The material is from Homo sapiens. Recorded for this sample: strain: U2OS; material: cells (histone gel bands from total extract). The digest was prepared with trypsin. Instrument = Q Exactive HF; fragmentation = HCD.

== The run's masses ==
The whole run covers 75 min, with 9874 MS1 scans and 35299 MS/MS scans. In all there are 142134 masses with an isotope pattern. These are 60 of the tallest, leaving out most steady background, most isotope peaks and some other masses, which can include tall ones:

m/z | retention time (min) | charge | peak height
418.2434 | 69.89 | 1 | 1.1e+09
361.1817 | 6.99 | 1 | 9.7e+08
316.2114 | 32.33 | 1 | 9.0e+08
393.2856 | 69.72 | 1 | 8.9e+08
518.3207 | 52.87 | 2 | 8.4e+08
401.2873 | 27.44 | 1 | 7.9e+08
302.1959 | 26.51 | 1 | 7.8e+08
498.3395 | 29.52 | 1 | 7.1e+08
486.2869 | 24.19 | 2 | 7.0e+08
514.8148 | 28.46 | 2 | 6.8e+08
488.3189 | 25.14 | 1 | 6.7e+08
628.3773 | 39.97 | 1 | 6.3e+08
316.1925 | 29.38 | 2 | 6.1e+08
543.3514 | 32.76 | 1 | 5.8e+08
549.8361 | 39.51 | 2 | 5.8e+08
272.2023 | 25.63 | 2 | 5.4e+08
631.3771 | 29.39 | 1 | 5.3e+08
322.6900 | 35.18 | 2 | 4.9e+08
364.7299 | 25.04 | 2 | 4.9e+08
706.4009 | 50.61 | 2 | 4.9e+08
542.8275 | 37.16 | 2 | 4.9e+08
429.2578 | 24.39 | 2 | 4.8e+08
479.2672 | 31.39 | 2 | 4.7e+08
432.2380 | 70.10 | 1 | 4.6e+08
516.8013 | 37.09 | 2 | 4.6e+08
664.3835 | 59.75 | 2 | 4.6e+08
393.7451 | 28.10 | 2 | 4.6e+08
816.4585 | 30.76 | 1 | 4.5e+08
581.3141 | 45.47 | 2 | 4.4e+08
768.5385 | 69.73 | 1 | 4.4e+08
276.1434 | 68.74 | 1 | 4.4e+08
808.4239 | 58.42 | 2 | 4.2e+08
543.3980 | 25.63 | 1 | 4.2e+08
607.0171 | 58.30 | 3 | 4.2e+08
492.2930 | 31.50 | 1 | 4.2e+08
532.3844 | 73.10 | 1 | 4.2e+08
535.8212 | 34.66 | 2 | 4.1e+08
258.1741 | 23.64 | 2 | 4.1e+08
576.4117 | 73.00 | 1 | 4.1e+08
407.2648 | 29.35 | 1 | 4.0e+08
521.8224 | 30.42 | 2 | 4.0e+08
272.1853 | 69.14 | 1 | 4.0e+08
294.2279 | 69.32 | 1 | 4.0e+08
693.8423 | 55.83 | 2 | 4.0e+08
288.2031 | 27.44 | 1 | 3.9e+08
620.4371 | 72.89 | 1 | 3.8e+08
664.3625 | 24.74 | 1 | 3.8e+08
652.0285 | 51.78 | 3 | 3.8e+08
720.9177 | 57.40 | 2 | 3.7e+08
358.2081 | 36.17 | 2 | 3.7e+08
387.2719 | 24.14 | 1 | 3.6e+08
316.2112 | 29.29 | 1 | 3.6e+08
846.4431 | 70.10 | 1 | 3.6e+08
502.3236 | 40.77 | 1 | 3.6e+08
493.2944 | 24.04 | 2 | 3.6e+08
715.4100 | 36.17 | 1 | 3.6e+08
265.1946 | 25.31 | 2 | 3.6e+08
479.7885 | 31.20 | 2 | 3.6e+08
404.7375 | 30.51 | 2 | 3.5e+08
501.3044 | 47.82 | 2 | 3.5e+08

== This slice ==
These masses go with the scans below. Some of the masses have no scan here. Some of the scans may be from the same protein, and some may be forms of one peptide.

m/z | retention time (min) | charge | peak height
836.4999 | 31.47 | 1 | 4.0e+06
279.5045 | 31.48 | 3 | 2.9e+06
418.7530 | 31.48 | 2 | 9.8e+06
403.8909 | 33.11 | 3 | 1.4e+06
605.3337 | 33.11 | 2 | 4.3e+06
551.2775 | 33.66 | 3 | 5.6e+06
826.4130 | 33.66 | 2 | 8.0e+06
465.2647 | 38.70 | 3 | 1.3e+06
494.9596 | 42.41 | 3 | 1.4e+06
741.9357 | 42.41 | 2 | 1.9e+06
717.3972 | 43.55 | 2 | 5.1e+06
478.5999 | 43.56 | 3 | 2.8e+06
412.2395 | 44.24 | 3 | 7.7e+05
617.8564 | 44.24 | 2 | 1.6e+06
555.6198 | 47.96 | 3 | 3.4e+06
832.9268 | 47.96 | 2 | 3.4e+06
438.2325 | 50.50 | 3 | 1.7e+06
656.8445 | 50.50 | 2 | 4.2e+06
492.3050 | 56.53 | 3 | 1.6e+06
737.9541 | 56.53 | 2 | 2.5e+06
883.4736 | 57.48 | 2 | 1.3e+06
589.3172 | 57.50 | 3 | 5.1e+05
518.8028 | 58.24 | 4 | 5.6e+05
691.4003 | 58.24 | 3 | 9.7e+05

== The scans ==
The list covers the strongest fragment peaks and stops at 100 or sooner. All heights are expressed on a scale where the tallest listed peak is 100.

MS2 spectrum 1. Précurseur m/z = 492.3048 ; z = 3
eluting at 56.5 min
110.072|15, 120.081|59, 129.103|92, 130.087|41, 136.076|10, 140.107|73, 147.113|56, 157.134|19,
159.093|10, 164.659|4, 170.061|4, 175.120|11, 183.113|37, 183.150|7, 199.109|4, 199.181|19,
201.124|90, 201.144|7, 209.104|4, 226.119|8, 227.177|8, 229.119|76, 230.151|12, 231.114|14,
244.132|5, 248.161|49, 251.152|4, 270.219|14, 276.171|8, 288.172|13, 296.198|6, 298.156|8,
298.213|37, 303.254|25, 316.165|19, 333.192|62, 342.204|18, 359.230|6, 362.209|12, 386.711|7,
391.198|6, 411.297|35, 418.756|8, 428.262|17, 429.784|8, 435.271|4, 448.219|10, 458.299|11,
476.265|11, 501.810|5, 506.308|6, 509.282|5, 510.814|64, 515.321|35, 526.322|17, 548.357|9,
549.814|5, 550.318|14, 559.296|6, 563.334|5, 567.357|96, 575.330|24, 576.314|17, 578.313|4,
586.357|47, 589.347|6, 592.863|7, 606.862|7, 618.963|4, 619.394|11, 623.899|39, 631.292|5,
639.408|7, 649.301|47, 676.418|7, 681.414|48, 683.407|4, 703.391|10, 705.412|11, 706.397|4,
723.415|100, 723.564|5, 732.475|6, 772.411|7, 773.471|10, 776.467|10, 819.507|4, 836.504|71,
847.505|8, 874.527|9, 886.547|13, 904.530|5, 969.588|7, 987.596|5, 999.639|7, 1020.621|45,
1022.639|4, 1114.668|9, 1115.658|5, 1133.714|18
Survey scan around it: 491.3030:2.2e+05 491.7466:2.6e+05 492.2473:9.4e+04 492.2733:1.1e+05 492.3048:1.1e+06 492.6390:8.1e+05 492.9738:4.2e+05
Top candidate: LDILK[Propionyl]IHAGPITK - 90%
Protein: 26S proteasome regulatory subunit 10B (PSMC6, P62333)
Peaks accounted for: 723.415 is y7, 567.357 is y10++, 129.103 is y1-H2O, 201.124 is a2, 229.119 is b2, 836.504 is y8, 510.814 is y9++, 147.113 is y1, 248.161 is y2, 681.414 is y12++, 586.357 is y6, 1020.621 is y9, 130.087 is y1-NH3, 623.899 is y11++, 298.213 is int(LK[Propionyl]), 515.321 is y5, 411.297 is int(ILK[Propionyl]), 199.181 is int(IL-CO), 342.204 is b3, 1133.714 is y10, 526.322 is int(DILK[Propionyl]), 110.072 is immonium H, 270.219 is int(LK[Propionyl]-CO), 362.209 is y7++, 230.151 is y2-H2O, 458.299 is y4, 705.412 is y7-H2O, 1114.668 is b10, 548.357 is int(LK[Propionyl]IH), 418.756 is y8++, 226.119 is int(AGP), 227.177 is int(IL), 639.408 is b5, 506.308 is int(K[Propionyl]IHA), 501.810 is y9-H2O++, 209.104 is int(HA), 435.271 is int(K[Propionyl]IH), 706.397 is y7-NH3, 251.152 is int(IH)

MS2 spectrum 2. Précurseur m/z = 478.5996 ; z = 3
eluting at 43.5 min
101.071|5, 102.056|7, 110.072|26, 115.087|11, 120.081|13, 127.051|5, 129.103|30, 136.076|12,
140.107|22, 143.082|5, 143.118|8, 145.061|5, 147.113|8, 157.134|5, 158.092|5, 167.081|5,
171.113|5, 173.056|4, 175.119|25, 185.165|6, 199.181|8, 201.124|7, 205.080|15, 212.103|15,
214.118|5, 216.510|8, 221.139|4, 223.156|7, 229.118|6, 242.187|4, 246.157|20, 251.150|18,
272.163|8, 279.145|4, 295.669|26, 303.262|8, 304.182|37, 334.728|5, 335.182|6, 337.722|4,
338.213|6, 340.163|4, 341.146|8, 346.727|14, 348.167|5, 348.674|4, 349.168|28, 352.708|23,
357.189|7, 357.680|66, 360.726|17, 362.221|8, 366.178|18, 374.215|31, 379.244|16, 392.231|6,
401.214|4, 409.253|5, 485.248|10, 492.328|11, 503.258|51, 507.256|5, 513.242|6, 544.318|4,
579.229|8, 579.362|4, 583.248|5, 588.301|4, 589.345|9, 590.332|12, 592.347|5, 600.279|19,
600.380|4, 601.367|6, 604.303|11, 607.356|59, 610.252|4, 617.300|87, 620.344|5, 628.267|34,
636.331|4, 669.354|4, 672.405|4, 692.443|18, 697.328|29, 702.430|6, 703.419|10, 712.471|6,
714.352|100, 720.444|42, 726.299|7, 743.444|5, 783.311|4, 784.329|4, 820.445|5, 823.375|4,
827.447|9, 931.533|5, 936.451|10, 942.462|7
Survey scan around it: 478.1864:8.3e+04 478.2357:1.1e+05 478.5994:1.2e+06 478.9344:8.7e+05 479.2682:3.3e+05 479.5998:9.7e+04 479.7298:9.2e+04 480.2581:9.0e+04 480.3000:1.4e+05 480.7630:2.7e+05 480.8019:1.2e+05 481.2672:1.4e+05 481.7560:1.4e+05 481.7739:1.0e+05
Top candidate: KIHIDLPNEQAR - 99%
Protein: 26S proteasome regulatory subunit 10B (PSMC6, P62333)
Peaks accounted for: 714.352 is y6, 617.300 is y5, 357.680 is y6++, 607.356 is b5, 503.258 is y4, 720.444 is b6, 304.182 is b5++, 374.215 is y3, 697.328 is y6-NH3, 349.168 is y6-NH3++, 110.072 is immonium H, 295.669 is b5-NH3++, 175.119 is y1, 246.157 is y2, 600.279 is y5-NH3, 692.443 is a6, 366.178 is int(HID), 251.150 is int(IH), 360.726 is b6++, 379.244 is b3, 212.103 is int(PN), 590.332 is b5-NH3, 492.328 is b4, 485.248 is y4-H2O, 703.419 is b6-NH3, 827.447 is y7, 589.345 is b5-H2O, 362.221 is b3-NH3, 341.146 is int(PNE), 223.156 is int(IH-CO), 102.056 is immonium E, 201.124 is int(ID-CO), 357.189 is y3-NH3, 942.462 is y8, 702.430 is b6-H2O, 229.118 is int(ID), 101.071 is immonium Q, 931.533 is b8, 158.092 is y1-NH3, 409.253 is b7++, 588.301 is y10-NH3++, 242.187 is b2, 348.674 is y6-H2O++, 579.362 is a5

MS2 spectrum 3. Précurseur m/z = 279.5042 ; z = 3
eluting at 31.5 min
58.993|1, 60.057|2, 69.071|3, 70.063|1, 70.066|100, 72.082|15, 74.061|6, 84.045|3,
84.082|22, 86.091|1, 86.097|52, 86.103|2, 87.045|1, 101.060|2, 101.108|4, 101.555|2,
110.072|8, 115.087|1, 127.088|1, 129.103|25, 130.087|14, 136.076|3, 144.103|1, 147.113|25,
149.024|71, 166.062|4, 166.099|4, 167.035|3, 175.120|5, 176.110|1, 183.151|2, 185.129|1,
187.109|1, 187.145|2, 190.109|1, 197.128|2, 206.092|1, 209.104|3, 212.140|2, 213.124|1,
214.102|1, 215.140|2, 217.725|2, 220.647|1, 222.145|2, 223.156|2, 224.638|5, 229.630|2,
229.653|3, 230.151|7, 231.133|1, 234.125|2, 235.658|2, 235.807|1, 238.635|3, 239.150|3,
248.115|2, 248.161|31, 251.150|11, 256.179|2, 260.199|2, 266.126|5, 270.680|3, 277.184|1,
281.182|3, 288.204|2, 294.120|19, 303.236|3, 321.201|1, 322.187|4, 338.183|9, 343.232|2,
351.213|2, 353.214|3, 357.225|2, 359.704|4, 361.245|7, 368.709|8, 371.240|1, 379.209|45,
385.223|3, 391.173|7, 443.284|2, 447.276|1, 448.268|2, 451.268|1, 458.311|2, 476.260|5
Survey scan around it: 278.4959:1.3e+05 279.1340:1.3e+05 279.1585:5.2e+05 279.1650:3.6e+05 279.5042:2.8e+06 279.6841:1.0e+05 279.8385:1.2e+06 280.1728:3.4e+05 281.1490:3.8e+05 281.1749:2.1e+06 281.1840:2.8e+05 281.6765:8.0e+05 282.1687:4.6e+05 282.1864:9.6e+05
Against scan 1, the neutral mass is about 638.40 Da lighter. The peaks in common include scan 1's y1 and y2. Moved by the same mass: that scan's b10 to 476.260 (b5 here).
Top candidate: IHAGPITK - 98%
Protein: 26S proteasome regulatory subunit 10B (PSMC6, P62333)
Peaks accounted for: 70.066 is immonium P, 86.097 is immonium L/I, 379.209 is b4, 248.161 is y2, 147.113 is y1, 129.103 is y1-H2O, 84.082 is immonium K-NH3, 130.087 is y1-NH3, 251.150 is b2, 110.072 is immonium H, 230.151 is y2-H2O, 361.245 is y3, 74.061 is y1++, 476.260 is b5, 266.126 is int(HAG), 322.187 is b3, 101.108 is immonium K, 209.104 is int(HA), 229.653 is y4++, 238.635 is b5++, 448.268 is a5, 215.140 is int(IT), 187.145 is int(IT-CO), 343.232 is y3-H2O, 229.630 is b5-H2O++, 351.213 is a4, 197.128 is int(IT-H2O), 223.156 is a2, 231.133 is y2-NH3, 220.647 is y4-H2O++, 190.109 is b4++

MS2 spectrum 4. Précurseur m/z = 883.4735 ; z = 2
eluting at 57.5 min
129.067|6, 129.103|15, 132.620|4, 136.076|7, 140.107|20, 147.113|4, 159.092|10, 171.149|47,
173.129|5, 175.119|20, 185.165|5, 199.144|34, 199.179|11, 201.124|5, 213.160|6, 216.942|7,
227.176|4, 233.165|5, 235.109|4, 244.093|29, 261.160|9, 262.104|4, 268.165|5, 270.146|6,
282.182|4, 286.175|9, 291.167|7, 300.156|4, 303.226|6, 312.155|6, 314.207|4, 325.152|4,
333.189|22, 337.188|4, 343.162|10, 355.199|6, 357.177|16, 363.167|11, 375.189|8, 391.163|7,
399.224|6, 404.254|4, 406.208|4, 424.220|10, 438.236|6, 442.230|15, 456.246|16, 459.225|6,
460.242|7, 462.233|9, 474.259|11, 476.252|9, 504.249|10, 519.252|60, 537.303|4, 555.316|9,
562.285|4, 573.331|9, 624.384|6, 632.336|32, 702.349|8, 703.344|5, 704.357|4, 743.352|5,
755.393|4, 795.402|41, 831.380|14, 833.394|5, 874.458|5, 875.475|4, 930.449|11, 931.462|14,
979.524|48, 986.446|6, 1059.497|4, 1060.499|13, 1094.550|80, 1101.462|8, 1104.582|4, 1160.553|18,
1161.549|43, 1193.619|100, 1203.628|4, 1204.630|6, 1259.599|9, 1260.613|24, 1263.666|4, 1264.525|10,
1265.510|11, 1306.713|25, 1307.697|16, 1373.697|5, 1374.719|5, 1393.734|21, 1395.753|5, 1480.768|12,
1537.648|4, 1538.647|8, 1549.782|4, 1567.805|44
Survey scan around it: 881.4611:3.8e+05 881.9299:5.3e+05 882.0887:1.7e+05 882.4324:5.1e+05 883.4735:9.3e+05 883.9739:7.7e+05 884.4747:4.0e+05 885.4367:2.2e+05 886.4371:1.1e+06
Top candidate: VVSSSIVDK[Propionyl]YIGESAR - 90%
Protein: 26S proteasome regulatory subunit 10B (PSMC6, P62333)
Peaks accounted for: 1193.619 is y10, 1094.550 is y9, 519.252 is y5, 979.524 is y8, 171.149 is a2, 1567.805 is y14, 795.402 is y7, 199.144 is b2, 632.336 is y6, 244.093 is int(SSS-H2O), 1306.713 is y11, 333.189 is y3, 1393.734 is y12, 175.119 is y1, 442.230 is b5-H2O, 1480.768 is y13, 555.316 is b6-H2O, 573.331 is b6, 462.233 is y4, 286.175 is b3, 375.189 is int(SSSI), 136.076 is immonium Y, 460.242 is b5, 355.199 is b4-H2O, 213.160 is int(IV), 399.224 is int(VDK[Propionyl]), 268.165 is b3-H2O, 185.165 is int(IV-CO), 201.124 is int(SI), 173.129 is int(SI-CO), 1549.782 is y14-H2O, 300.156 is int(DK[Propionyl]), 262.104 is int(SSS), 562.285 is int(VDK[Propionyl]Y)

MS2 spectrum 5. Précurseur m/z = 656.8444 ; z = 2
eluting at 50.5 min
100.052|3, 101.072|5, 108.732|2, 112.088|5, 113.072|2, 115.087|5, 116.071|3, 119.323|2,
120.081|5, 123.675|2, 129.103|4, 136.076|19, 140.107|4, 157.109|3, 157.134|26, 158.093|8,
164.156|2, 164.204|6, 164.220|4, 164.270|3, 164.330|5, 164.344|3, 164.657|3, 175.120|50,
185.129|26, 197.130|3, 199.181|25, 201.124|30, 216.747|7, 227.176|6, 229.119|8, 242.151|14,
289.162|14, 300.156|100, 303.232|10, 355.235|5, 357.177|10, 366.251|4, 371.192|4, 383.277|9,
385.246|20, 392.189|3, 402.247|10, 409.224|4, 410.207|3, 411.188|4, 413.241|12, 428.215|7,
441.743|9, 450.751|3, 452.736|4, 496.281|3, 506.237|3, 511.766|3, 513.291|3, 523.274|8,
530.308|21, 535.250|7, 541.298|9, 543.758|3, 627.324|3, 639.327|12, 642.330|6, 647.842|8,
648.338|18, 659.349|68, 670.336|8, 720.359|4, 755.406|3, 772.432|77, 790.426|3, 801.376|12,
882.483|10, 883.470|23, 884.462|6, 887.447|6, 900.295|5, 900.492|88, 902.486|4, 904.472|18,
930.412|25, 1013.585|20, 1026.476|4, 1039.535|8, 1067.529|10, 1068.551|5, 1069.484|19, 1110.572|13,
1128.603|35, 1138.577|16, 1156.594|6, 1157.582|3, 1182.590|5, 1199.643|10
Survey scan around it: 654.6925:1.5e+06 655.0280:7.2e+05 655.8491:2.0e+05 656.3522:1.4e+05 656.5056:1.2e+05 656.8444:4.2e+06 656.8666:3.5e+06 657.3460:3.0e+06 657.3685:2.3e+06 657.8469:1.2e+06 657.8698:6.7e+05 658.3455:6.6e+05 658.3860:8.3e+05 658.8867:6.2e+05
Top candidate: LIREMFNYAR - 99%
Protein: 26S proteasome regulatory subunit 10B (PSMC6, P62333)
Peaks accounted for: 772.432 is b6-H2O, 175.120 is y1, 199.181 is a2, 930.412 is y7, 136.076 is immonium Y, 1069.484 is y8-NH3, 904.472 is b7, 648.338 is p-NH3++, 1138.577 is b9, 1110.572 is a9, 801.376 is y6, 1067.529 is b8, 383.277 is b3, 158.093 is y1-NH3, 670.336 is y5, 647.842 is p-H2O++, 1039.535 is a8, 535.250 is y8-NH3++, 227.176 is b2, 887.447 is b7-NH3, 112.088 is immonium R-NH3, 120.081 is immonium F, 1182.590 is y9-NH3, 366.251 is b3-NH3, 452.736 is b7++, 409.224 is y3, 392.189 is y3-NH3, 543.758 is y8++, 790.426 is b6, 157.109 is y1-H2O, 506.237 is y4-NH3

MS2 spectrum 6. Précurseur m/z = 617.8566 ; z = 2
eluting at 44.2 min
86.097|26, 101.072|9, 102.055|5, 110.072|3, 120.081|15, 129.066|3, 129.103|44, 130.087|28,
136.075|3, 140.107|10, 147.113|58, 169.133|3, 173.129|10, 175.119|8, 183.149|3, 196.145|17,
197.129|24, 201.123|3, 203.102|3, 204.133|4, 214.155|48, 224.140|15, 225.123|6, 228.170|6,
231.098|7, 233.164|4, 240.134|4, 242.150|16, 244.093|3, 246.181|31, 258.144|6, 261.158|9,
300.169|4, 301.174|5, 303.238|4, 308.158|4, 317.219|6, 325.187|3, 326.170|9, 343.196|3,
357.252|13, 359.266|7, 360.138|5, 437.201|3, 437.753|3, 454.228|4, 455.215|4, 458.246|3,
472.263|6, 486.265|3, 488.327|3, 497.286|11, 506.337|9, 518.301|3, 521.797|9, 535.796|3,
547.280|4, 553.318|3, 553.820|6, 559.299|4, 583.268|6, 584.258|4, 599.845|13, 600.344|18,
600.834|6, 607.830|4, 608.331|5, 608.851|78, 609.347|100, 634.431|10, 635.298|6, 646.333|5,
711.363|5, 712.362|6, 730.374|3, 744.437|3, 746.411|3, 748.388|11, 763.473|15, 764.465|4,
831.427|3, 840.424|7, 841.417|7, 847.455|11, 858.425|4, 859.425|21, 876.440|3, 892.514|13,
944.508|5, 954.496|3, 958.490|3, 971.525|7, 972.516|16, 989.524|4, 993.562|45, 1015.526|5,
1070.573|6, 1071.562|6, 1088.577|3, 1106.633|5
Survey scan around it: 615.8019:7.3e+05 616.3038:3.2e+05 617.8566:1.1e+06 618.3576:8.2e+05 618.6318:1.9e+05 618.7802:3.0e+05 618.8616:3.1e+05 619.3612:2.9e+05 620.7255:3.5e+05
Top candidate: QLTEEKFIVK - 99%
Protein: 26S proteasome regulatory subunit 10B (PSMC6, P62333)
Peaks accounted for: 609.347 is p-NH3++, 608.851 is p-H2O++, 147.113 is y1, 214.155 is a2, 993.562 is y8, 129.103 is y1-H2O, 246.181 is y2, 130.087 is y1-NH3, 86.097 is immonium L/I, 859.425 is b7-NH3, 972.516 is b8-NH3, 242.150 is b2, 763.473 is y6, 120.081 is immonium F, 224.140 is b2-H2O, 892.514 is y7, 497.286 is y8++, 634.431 is y5, 506.337 is y4, 261.158 is int(FI), 101.072 is a1, 326.170 is b3-NH3, 359.266 is y3, 971.525 is b8-H2O, 231.098 is int(TE), 225.123 is b2-NH3, 258.144 is int(EK), 228.170 is y2-H2O, 1071.562 is b9-NH3, 553.820 is y9++, 583.268 is b5-H2O, 1106.633 is y9, 360.138 is int(TEE), 711.363 is b6-H2O, 102.055 is immonium E, 584.258 is b5-NH3, 240.134 is int(EK-H2O), 455.215 is b4-NH3, 233.164 is int(FI-CO), 989.524 is b8, 454.228 is b4-H2O, 858.425 is b7-H2O, 518.301 is int(EKFI), 876.440 is b7, 486.265 is b8-H2O++, 488.327 is y4-H2O, 325.187 is b3-H2O, 535.796 is b9-H2O++, 203.102 is int(TE-CO), 343.196 is b3, 437.753 is y7-H2O++

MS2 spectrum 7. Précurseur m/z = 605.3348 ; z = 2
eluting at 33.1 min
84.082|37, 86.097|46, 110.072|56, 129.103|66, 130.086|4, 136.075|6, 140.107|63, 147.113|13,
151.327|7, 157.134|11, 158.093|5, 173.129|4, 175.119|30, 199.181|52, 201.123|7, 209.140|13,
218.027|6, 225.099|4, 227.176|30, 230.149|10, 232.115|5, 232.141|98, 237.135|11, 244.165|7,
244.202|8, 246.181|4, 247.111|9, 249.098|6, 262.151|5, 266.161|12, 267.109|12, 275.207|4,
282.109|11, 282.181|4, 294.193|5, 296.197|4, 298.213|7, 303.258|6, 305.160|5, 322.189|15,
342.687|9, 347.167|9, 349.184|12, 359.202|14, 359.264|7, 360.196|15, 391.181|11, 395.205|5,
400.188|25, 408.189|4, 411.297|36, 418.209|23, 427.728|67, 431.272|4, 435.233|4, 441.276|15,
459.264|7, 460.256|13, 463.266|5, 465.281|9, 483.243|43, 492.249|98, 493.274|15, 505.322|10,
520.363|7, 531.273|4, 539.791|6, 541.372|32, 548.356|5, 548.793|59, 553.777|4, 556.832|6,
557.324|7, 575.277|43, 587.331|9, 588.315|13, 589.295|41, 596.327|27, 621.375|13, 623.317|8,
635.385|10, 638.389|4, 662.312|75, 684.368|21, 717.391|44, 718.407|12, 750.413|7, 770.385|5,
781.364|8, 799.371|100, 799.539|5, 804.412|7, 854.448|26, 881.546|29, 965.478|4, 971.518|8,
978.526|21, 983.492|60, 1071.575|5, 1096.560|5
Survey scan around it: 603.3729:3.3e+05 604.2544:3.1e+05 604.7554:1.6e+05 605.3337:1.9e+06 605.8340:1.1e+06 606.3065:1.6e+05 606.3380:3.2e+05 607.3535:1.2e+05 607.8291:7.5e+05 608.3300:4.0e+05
Top candidate: LLEHKEIDGR - 99%
Protein: 26S proteasome regulatory subunit 10B (PSMC6, P62333)
Peaks accounted for: 492.249 is y8++, 232.141 is y2, 427.728 is y7++, 983.492 is y8, 548.793 is y9++, 110.072 is immonium H, 199.181 is a2, 86.097 is immonium L/I, 717.391 is y6, 483.243 is y8-H2O++, 589.295 is y5, 84.082 is immonium K-NH3, 175.119 is y1, 227.176 is b2, 596.327 is p-H2O++, 854.448 is y7, 978.526 is b8, 493.274 is b4, 359.202 is y6++, 621.375 is b5, 460.256 is y4, 266.161 is int(HK), 267.109 is int(EH), 465.281 is a4, 347.167 is y3, 750.413 is b6, 539.791 is y9-H2O++, 249.098 is int(EH-H2O), 395.205 is int(EHK), 158.093 is y1-NH3, 965.478 is y8-H2O

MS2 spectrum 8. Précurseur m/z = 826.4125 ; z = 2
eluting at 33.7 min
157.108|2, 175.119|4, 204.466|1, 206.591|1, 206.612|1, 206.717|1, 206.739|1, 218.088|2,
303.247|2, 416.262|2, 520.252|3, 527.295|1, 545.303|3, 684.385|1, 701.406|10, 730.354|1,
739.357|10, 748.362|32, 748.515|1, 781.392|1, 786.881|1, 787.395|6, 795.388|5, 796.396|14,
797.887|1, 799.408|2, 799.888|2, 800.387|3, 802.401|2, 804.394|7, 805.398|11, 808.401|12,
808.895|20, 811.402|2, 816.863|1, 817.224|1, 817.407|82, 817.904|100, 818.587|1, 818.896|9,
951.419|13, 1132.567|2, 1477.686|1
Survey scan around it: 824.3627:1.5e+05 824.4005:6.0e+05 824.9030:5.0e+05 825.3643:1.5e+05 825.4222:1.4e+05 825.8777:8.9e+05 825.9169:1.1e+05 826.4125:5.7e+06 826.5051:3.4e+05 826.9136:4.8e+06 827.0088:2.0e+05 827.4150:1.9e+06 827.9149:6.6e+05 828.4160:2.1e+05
Top candidate: RFSEGTSADREIQR - 90%
Protein: 26S proteasome regulatory subunit 10B (PSMC6, P62333)
Peaks accounted for: 817.904 is p-NH3++, 817.407 is p-H2O++, 748.362 is y13++, 951.419 is b9, 739.357 is b13++, 701.406 is y5, 175.119 is y1, 545.303 is y4, 520.252 is b4, 416.262 is y3, 1132.567 is y10, 157.108 is y1-H2O, 799.408 is y6-NH3, 730.354 is b13-H2O++, 527.295 is y4-H2O, 684.385 is y5-NH3

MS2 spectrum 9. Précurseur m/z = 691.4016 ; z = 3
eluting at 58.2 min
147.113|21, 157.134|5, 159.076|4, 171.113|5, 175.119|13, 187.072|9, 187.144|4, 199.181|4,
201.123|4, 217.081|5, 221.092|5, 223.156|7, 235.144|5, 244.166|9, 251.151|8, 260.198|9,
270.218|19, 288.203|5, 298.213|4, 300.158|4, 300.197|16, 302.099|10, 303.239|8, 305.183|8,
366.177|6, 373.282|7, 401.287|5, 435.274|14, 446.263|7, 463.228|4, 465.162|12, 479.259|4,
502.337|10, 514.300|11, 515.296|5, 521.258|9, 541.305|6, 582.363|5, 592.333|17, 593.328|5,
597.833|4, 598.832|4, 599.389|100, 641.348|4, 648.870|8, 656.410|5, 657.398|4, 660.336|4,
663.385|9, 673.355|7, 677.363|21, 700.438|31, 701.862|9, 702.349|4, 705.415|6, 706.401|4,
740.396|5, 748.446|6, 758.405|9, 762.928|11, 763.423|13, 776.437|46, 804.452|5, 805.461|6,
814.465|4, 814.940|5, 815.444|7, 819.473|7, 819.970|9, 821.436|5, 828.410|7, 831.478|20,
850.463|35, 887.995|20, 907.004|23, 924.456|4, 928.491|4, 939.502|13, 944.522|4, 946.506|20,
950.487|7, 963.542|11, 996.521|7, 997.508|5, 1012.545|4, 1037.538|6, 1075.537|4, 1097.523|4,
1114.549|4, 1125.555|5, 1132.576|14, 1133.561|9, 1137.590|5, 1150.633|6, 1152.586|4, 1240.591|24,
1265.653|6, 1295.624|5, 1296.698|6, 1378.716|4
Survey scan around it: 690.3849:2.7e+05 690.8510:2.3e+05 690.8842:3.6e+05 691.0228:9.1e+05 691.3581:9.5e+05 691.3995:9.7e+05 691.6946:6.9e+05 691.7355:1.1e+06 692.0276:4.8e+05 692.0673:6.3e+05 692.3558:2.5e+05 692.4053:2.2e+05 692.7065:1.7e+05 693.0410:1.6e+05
Top candidate: K[Propionyl]IHIDLPNEQARLDILK - 90%
Protein: 26S proteasome regulatory subunit 10B (PSMC6, P62333)
Peaks accounted for: 850.463 is b14++, 907.004 is b15++, 147.113 is y1, 887.995 is y15++, 270.218 is a2, 592.333 is y15+++, 435.274 is b3, 963.542 is b16++, 762.928 is y13++, 663.385 is b5, 819.970 is y14++ isotope, 260.198 is y2, 648.870 is y11++, 373.282 is y3, 819.473 is y14++, 705.415 is y12++, 366.177 is int(HID), 157.134 is a1, 187.144 is y3++, 479.259 is int(IHID), 298.213 is b2

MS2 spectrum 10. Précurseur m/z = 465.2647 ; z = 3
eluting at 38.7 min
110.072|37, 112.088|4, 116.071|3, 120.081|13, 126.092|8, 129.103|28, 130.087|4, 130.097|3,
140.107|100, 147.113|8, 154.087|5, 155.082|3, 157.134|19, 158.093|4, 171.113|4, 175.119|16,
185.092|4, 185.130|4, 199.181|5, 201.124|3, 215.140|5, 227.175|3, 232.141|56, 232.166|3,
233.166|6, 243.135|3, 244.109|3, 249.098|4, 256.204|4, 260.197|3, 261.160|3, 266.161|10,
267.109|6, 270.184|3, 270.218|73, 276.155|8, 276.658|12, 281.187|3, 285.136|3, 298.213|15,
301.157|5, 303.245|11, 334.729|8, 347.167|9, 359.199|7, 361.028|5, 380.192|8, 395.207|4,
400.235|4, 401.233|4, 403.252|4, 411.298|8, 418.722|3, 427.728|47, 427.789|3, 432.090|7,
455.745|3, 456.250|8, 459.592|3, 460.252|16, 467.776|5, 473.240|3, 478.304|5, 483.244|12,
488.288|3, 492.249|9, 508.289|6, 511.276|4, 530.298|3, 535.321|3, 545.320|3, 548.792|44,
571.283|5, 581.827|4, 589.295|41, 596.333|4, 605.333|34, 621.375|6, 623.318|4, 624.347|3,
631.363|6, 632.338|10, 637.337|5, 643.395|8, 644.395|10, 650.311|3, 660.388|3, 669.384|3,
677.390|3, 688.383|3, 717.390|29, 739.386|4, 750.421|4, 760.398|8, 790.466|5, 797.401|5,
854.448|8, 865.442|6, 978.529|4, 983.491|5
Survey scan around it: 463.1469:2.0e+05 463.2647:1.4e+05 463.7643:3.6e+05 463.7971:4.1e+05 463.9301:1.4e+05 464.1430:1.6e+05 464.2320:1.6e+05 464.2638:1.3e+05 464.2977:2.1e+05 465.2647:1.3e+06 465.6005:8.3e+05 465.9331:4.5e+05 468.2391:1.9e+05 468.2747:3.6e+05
Against scan 7, this peptide measures about 184.12 Da heavier. Recurring here: that scan's y5, y6, y6++, y7, y7++, y8, y8++ and y9++. Moved by the same mass: that scan's b2 to 411.298 (b3 here).
Top candidate: K[Propionyl]LLEHKEIDGR - 90%
Protein: 26S proteasome regulatory subunit 10B (PSMC6, P62333)
Peaks accounted for: 270.218 is a2, 232.141 is y2, 427.728 is y7++, 548.792 is y9++, 589.295 is y5, 110.072 is immonium H, 605.333 is y10++, 717.390 is y6, 157.134 is a1, 175.119 is y1, 460.252 is y4, 298.213 is b2, 483.244 is y8-H2O++, 266.161 is int(HK), 347.167 is y3, 492.249 is y8++, 380.192 is int(LEH), 854.448 is y7, 411.298 is b3, 359.199 is y6++, 267.109 is int(EH), 508.289 is int(LEHK), 983.491 is y8, 199.181 is int(LL-CO), 571.283 is y5-H2O, 215.140 is int(LE-CO), 467.776 is b7++, 395.207 is int(EHK), 249.098 is int(EH-H2O), 112.088 is immonium R-NH3, 581.827 is b9++, 403.252 is b6++, 158.093 is y1-NH3, 596.333 is y10-H2O++, 281.187 is b2-NH3, 243.135 is int(LE), 227.175 is int(LL), 459.592 is p-NH3+++, 418.722 is y7-H2O++

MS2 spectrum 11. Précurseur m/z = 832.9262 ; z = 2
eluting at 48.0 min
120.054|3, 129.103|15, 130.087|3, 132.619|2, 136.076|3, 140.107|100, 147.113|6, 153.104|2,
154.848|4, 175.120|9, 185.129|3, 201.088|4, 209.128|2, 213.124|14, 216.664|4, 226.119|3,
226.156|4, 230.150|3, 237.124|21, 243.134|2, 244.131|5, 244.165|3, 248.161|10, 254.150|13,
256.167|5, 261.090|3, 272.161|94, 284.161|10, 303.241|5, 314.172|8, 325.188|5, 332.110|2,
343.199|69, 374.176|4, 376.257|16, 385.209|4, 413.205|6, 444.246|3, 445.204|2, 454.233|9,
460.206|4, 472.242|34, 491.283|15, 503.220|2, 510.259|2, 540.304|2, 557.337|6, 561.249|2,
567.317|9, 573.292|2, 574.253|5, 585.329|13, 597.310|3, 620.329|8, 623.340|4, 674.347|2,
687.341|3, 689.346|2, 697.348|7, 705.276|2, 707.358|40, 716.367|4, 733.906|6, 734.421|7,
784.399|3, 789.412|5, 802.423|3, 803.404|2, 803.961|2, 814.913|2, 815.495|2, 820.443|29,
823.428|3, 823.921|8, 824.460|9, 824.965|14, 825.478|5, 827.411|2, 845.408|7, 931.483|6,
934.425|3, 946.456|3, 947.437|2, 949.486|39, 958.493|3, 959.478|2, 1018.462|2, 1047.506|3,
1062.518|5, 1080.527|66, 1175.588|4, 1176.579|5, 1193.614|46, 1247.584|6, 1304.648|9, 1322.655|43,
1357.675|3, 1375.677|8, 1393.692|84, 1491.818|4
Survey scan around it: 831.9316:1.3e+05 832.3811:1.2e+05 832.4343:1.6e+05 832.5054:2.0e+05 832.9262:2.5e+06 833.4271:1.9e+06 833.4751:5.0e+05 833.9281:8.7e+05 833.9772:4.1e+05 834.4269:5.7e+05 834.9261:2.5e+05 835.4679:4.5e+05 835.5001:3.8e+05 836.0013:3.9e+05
Top candidate: SK[Propionyl]AELMEISEDKTK - 90%
Protein: Lupus La protein (SSB, P05455)
Peaks accounted for: 272.161 is b2, 1393.692 is y12, 343.199 is b3, 1080.527 is y9, 1193.614 is y10, 1322.655 is y11, 707.358 is y6, 949.486 is y8, 472.242 is b4, 820.443 is y7, 376.257 is y3, 491.283 is y4, 129.103 is y1-H2O, 254.150 is b2-H2O, 585.329 is b5, 248.161 is y2, 454.233 is b4-H2O, 567.317 is b5-H2O, 1304.648 is y11-H2O, 823.921 is p-H2O++, 314.172 is int(AEL), 620.329 is y5, 1375.677 is y12-H2O, 697.348 is y12++, 845.408 is b7, 931.483 is y8-H2O, 147.113 is y1, 1176.579 is y10-NH3, 325.188 is b3-H2O, 244.131 is int(DK), 256.167 is int(K[Propionyl]A), 1062.518 is y9-H2O, 789.412 is y13++, 716.367 is b6, 385.209 is int(K[Propionyl]AE), 201.088 is int(AE), 374.176 is int(ELM), 460.206 is int(SEDK), 244.165 is a2, 444.246 is a4, 230.150 is y2-H2O, 958.493 is b8, 130.087 is y1-NH3, 597.310 is y10++, 261.090 is int(ME), 503.220 is int(ELME), 689.346 is y6-H2O, 332.110 is int(SED), 243.134 is int(EL)

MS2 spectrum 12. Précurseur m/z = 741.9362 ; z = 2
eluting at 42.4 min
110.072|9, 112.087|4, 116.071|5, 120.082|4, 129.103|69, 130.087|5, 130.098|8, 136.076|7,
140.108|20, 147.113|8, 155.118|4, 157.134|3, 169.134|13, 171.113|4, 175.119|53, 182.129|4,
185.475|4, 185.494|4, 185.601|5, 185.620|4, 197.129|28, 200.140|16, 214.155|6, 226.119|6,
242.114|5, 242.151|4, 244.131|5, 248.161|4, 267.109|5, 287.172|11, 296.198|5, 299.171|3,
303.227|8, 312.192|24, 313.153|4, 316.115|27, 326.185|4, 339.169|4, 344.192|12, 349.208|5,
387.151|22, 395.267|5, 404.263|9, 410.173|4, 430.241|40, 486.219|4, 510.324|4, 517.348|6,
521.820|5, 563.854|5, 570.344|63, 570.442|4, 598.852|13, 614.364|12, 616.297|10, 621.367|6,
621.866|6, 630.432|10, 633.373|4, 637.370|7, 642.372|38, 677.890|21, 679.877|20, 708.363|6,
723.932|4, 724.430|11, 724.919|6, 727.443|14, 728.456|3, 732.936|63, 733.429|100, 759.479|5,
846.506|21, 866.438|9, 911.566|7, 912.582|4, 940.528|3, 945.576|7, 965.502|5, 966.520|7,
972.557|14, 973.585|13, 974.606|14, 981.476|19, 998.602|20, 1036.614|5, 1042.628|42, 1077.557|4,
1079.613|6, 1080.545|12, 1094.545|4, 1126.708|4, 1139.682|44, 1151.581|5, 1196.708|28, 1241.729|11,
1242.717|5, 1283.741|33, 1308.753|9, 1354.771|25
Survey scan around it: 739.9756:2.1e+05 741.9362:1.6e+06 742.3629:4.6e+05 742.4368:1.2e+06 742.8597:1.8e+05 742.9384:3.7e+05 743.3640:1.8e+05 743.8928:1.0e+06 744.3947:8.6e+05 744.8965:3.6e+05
Top candidate: QLDKSK[Propionyl]LK[Propionyl]PGTR - 90%
Protein: 26S proteasome regulatory subunit 10B (PSMC6, P62333)
Peaks accounted for: 733.429 is p-NH3++, 732.936 is p-H2O++, 175.119 is y1, 430.241 is y4, 998.602 is y8, 727.443 is y6, 614.364 is y5, 1241.729 is y10, 1308.753 is b11, 911.566 is y7, 621.866 is y10++ isotope, 621.367 is y10++, 214.155 is a2, 563.854 is y9++, 1036.614 is b8-NH3, 395.267 is int(LK[Propionyl]P), 242.151 is b2, 339.169 is b3-H2O, 112.087 is immonium R-NH3, 1126.708 is y9

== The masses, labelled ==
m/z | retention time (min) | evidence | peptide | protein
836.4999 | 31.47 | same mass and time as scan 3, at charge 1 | IHAGPITK | PSMC6
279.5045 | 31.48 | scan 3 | IHAGPITK | PSMC6
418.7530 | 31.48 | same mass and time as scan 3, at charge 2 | IHAGPITK | PSMC6
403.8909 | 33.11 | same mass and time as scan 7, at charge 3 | LLEHKEIDGR | PSMC6
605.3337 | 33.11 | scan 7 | LLEHKEIDGR | PSMC6
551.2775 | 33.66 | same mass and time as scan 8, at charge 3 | RFSEGTSADREIQR | PSMC6
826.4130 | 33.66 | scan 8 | RFSEGTSADREIQR | PSMC6
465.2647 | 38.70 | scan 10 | K[Propionyl]LLEHKEIDGR | PSMC6
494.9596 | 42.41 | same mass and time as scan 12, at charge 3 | QLDKSK[Propionyl]LK[Propionyl]PGTR | PSMC6
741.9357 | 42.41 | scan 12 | QLDKSK[Propionyl]LK[Propionyl]PGTR | PSMC6
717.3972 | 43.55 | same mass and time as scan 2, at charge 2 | KIHIDLPNEQAR | PSMC6
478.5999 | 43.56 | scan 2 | KIHIDLPNEQAR | PSMC6
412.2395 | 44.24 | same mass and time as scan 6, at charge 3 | QLTEEKFIVK | PSMC6
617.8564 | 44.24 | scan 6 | QLTEEKFIVK | PSMC6
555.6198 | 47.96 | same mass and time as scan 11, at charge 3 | SK[Propionyl]AELMEISEDKTK | SSB
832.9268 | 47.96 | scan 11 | SK[Propionyl]AELMEISEDKTK | SSB
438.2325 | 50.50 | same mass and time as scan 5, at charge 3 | LIREMFNYAR | PSMC6
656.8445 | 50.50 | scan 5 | LIREMFNYAR | PSMC6
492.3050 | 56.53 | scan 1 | LDILK[Propionyl]IHAGPITK | PSMC6
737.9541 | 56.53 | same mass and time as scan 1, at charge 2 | LDILK[Propionyl]IHAGPITK | PSMC6
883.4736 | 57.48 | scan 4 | VVSSSIVDK[Propionyl]YIGESAR | PSMC6
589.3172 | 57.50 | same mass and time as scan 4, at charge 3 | VVSSSIVDK[Propionyl]YIGESAR | PSMC6
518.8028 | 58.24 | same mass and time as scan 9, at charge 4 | K[Propionyl]IHIDLPNEQARLDILK | PSMC6
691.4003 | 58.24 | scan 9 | K[Propionyl]IHIDLPNEQARLDILK | PSMC6

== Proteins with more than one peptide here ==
- Scans 1, 2, 3, 4, 5, 6, 7, 8, 9, 10 and 12: 11 peptides of 26S proteasome regulatory subunit 10B (PSMC6, P62333). These scans cover residues 15-25, 63-72, 86-97, 198-223, 242-255 and 298-322 of its 389 residues.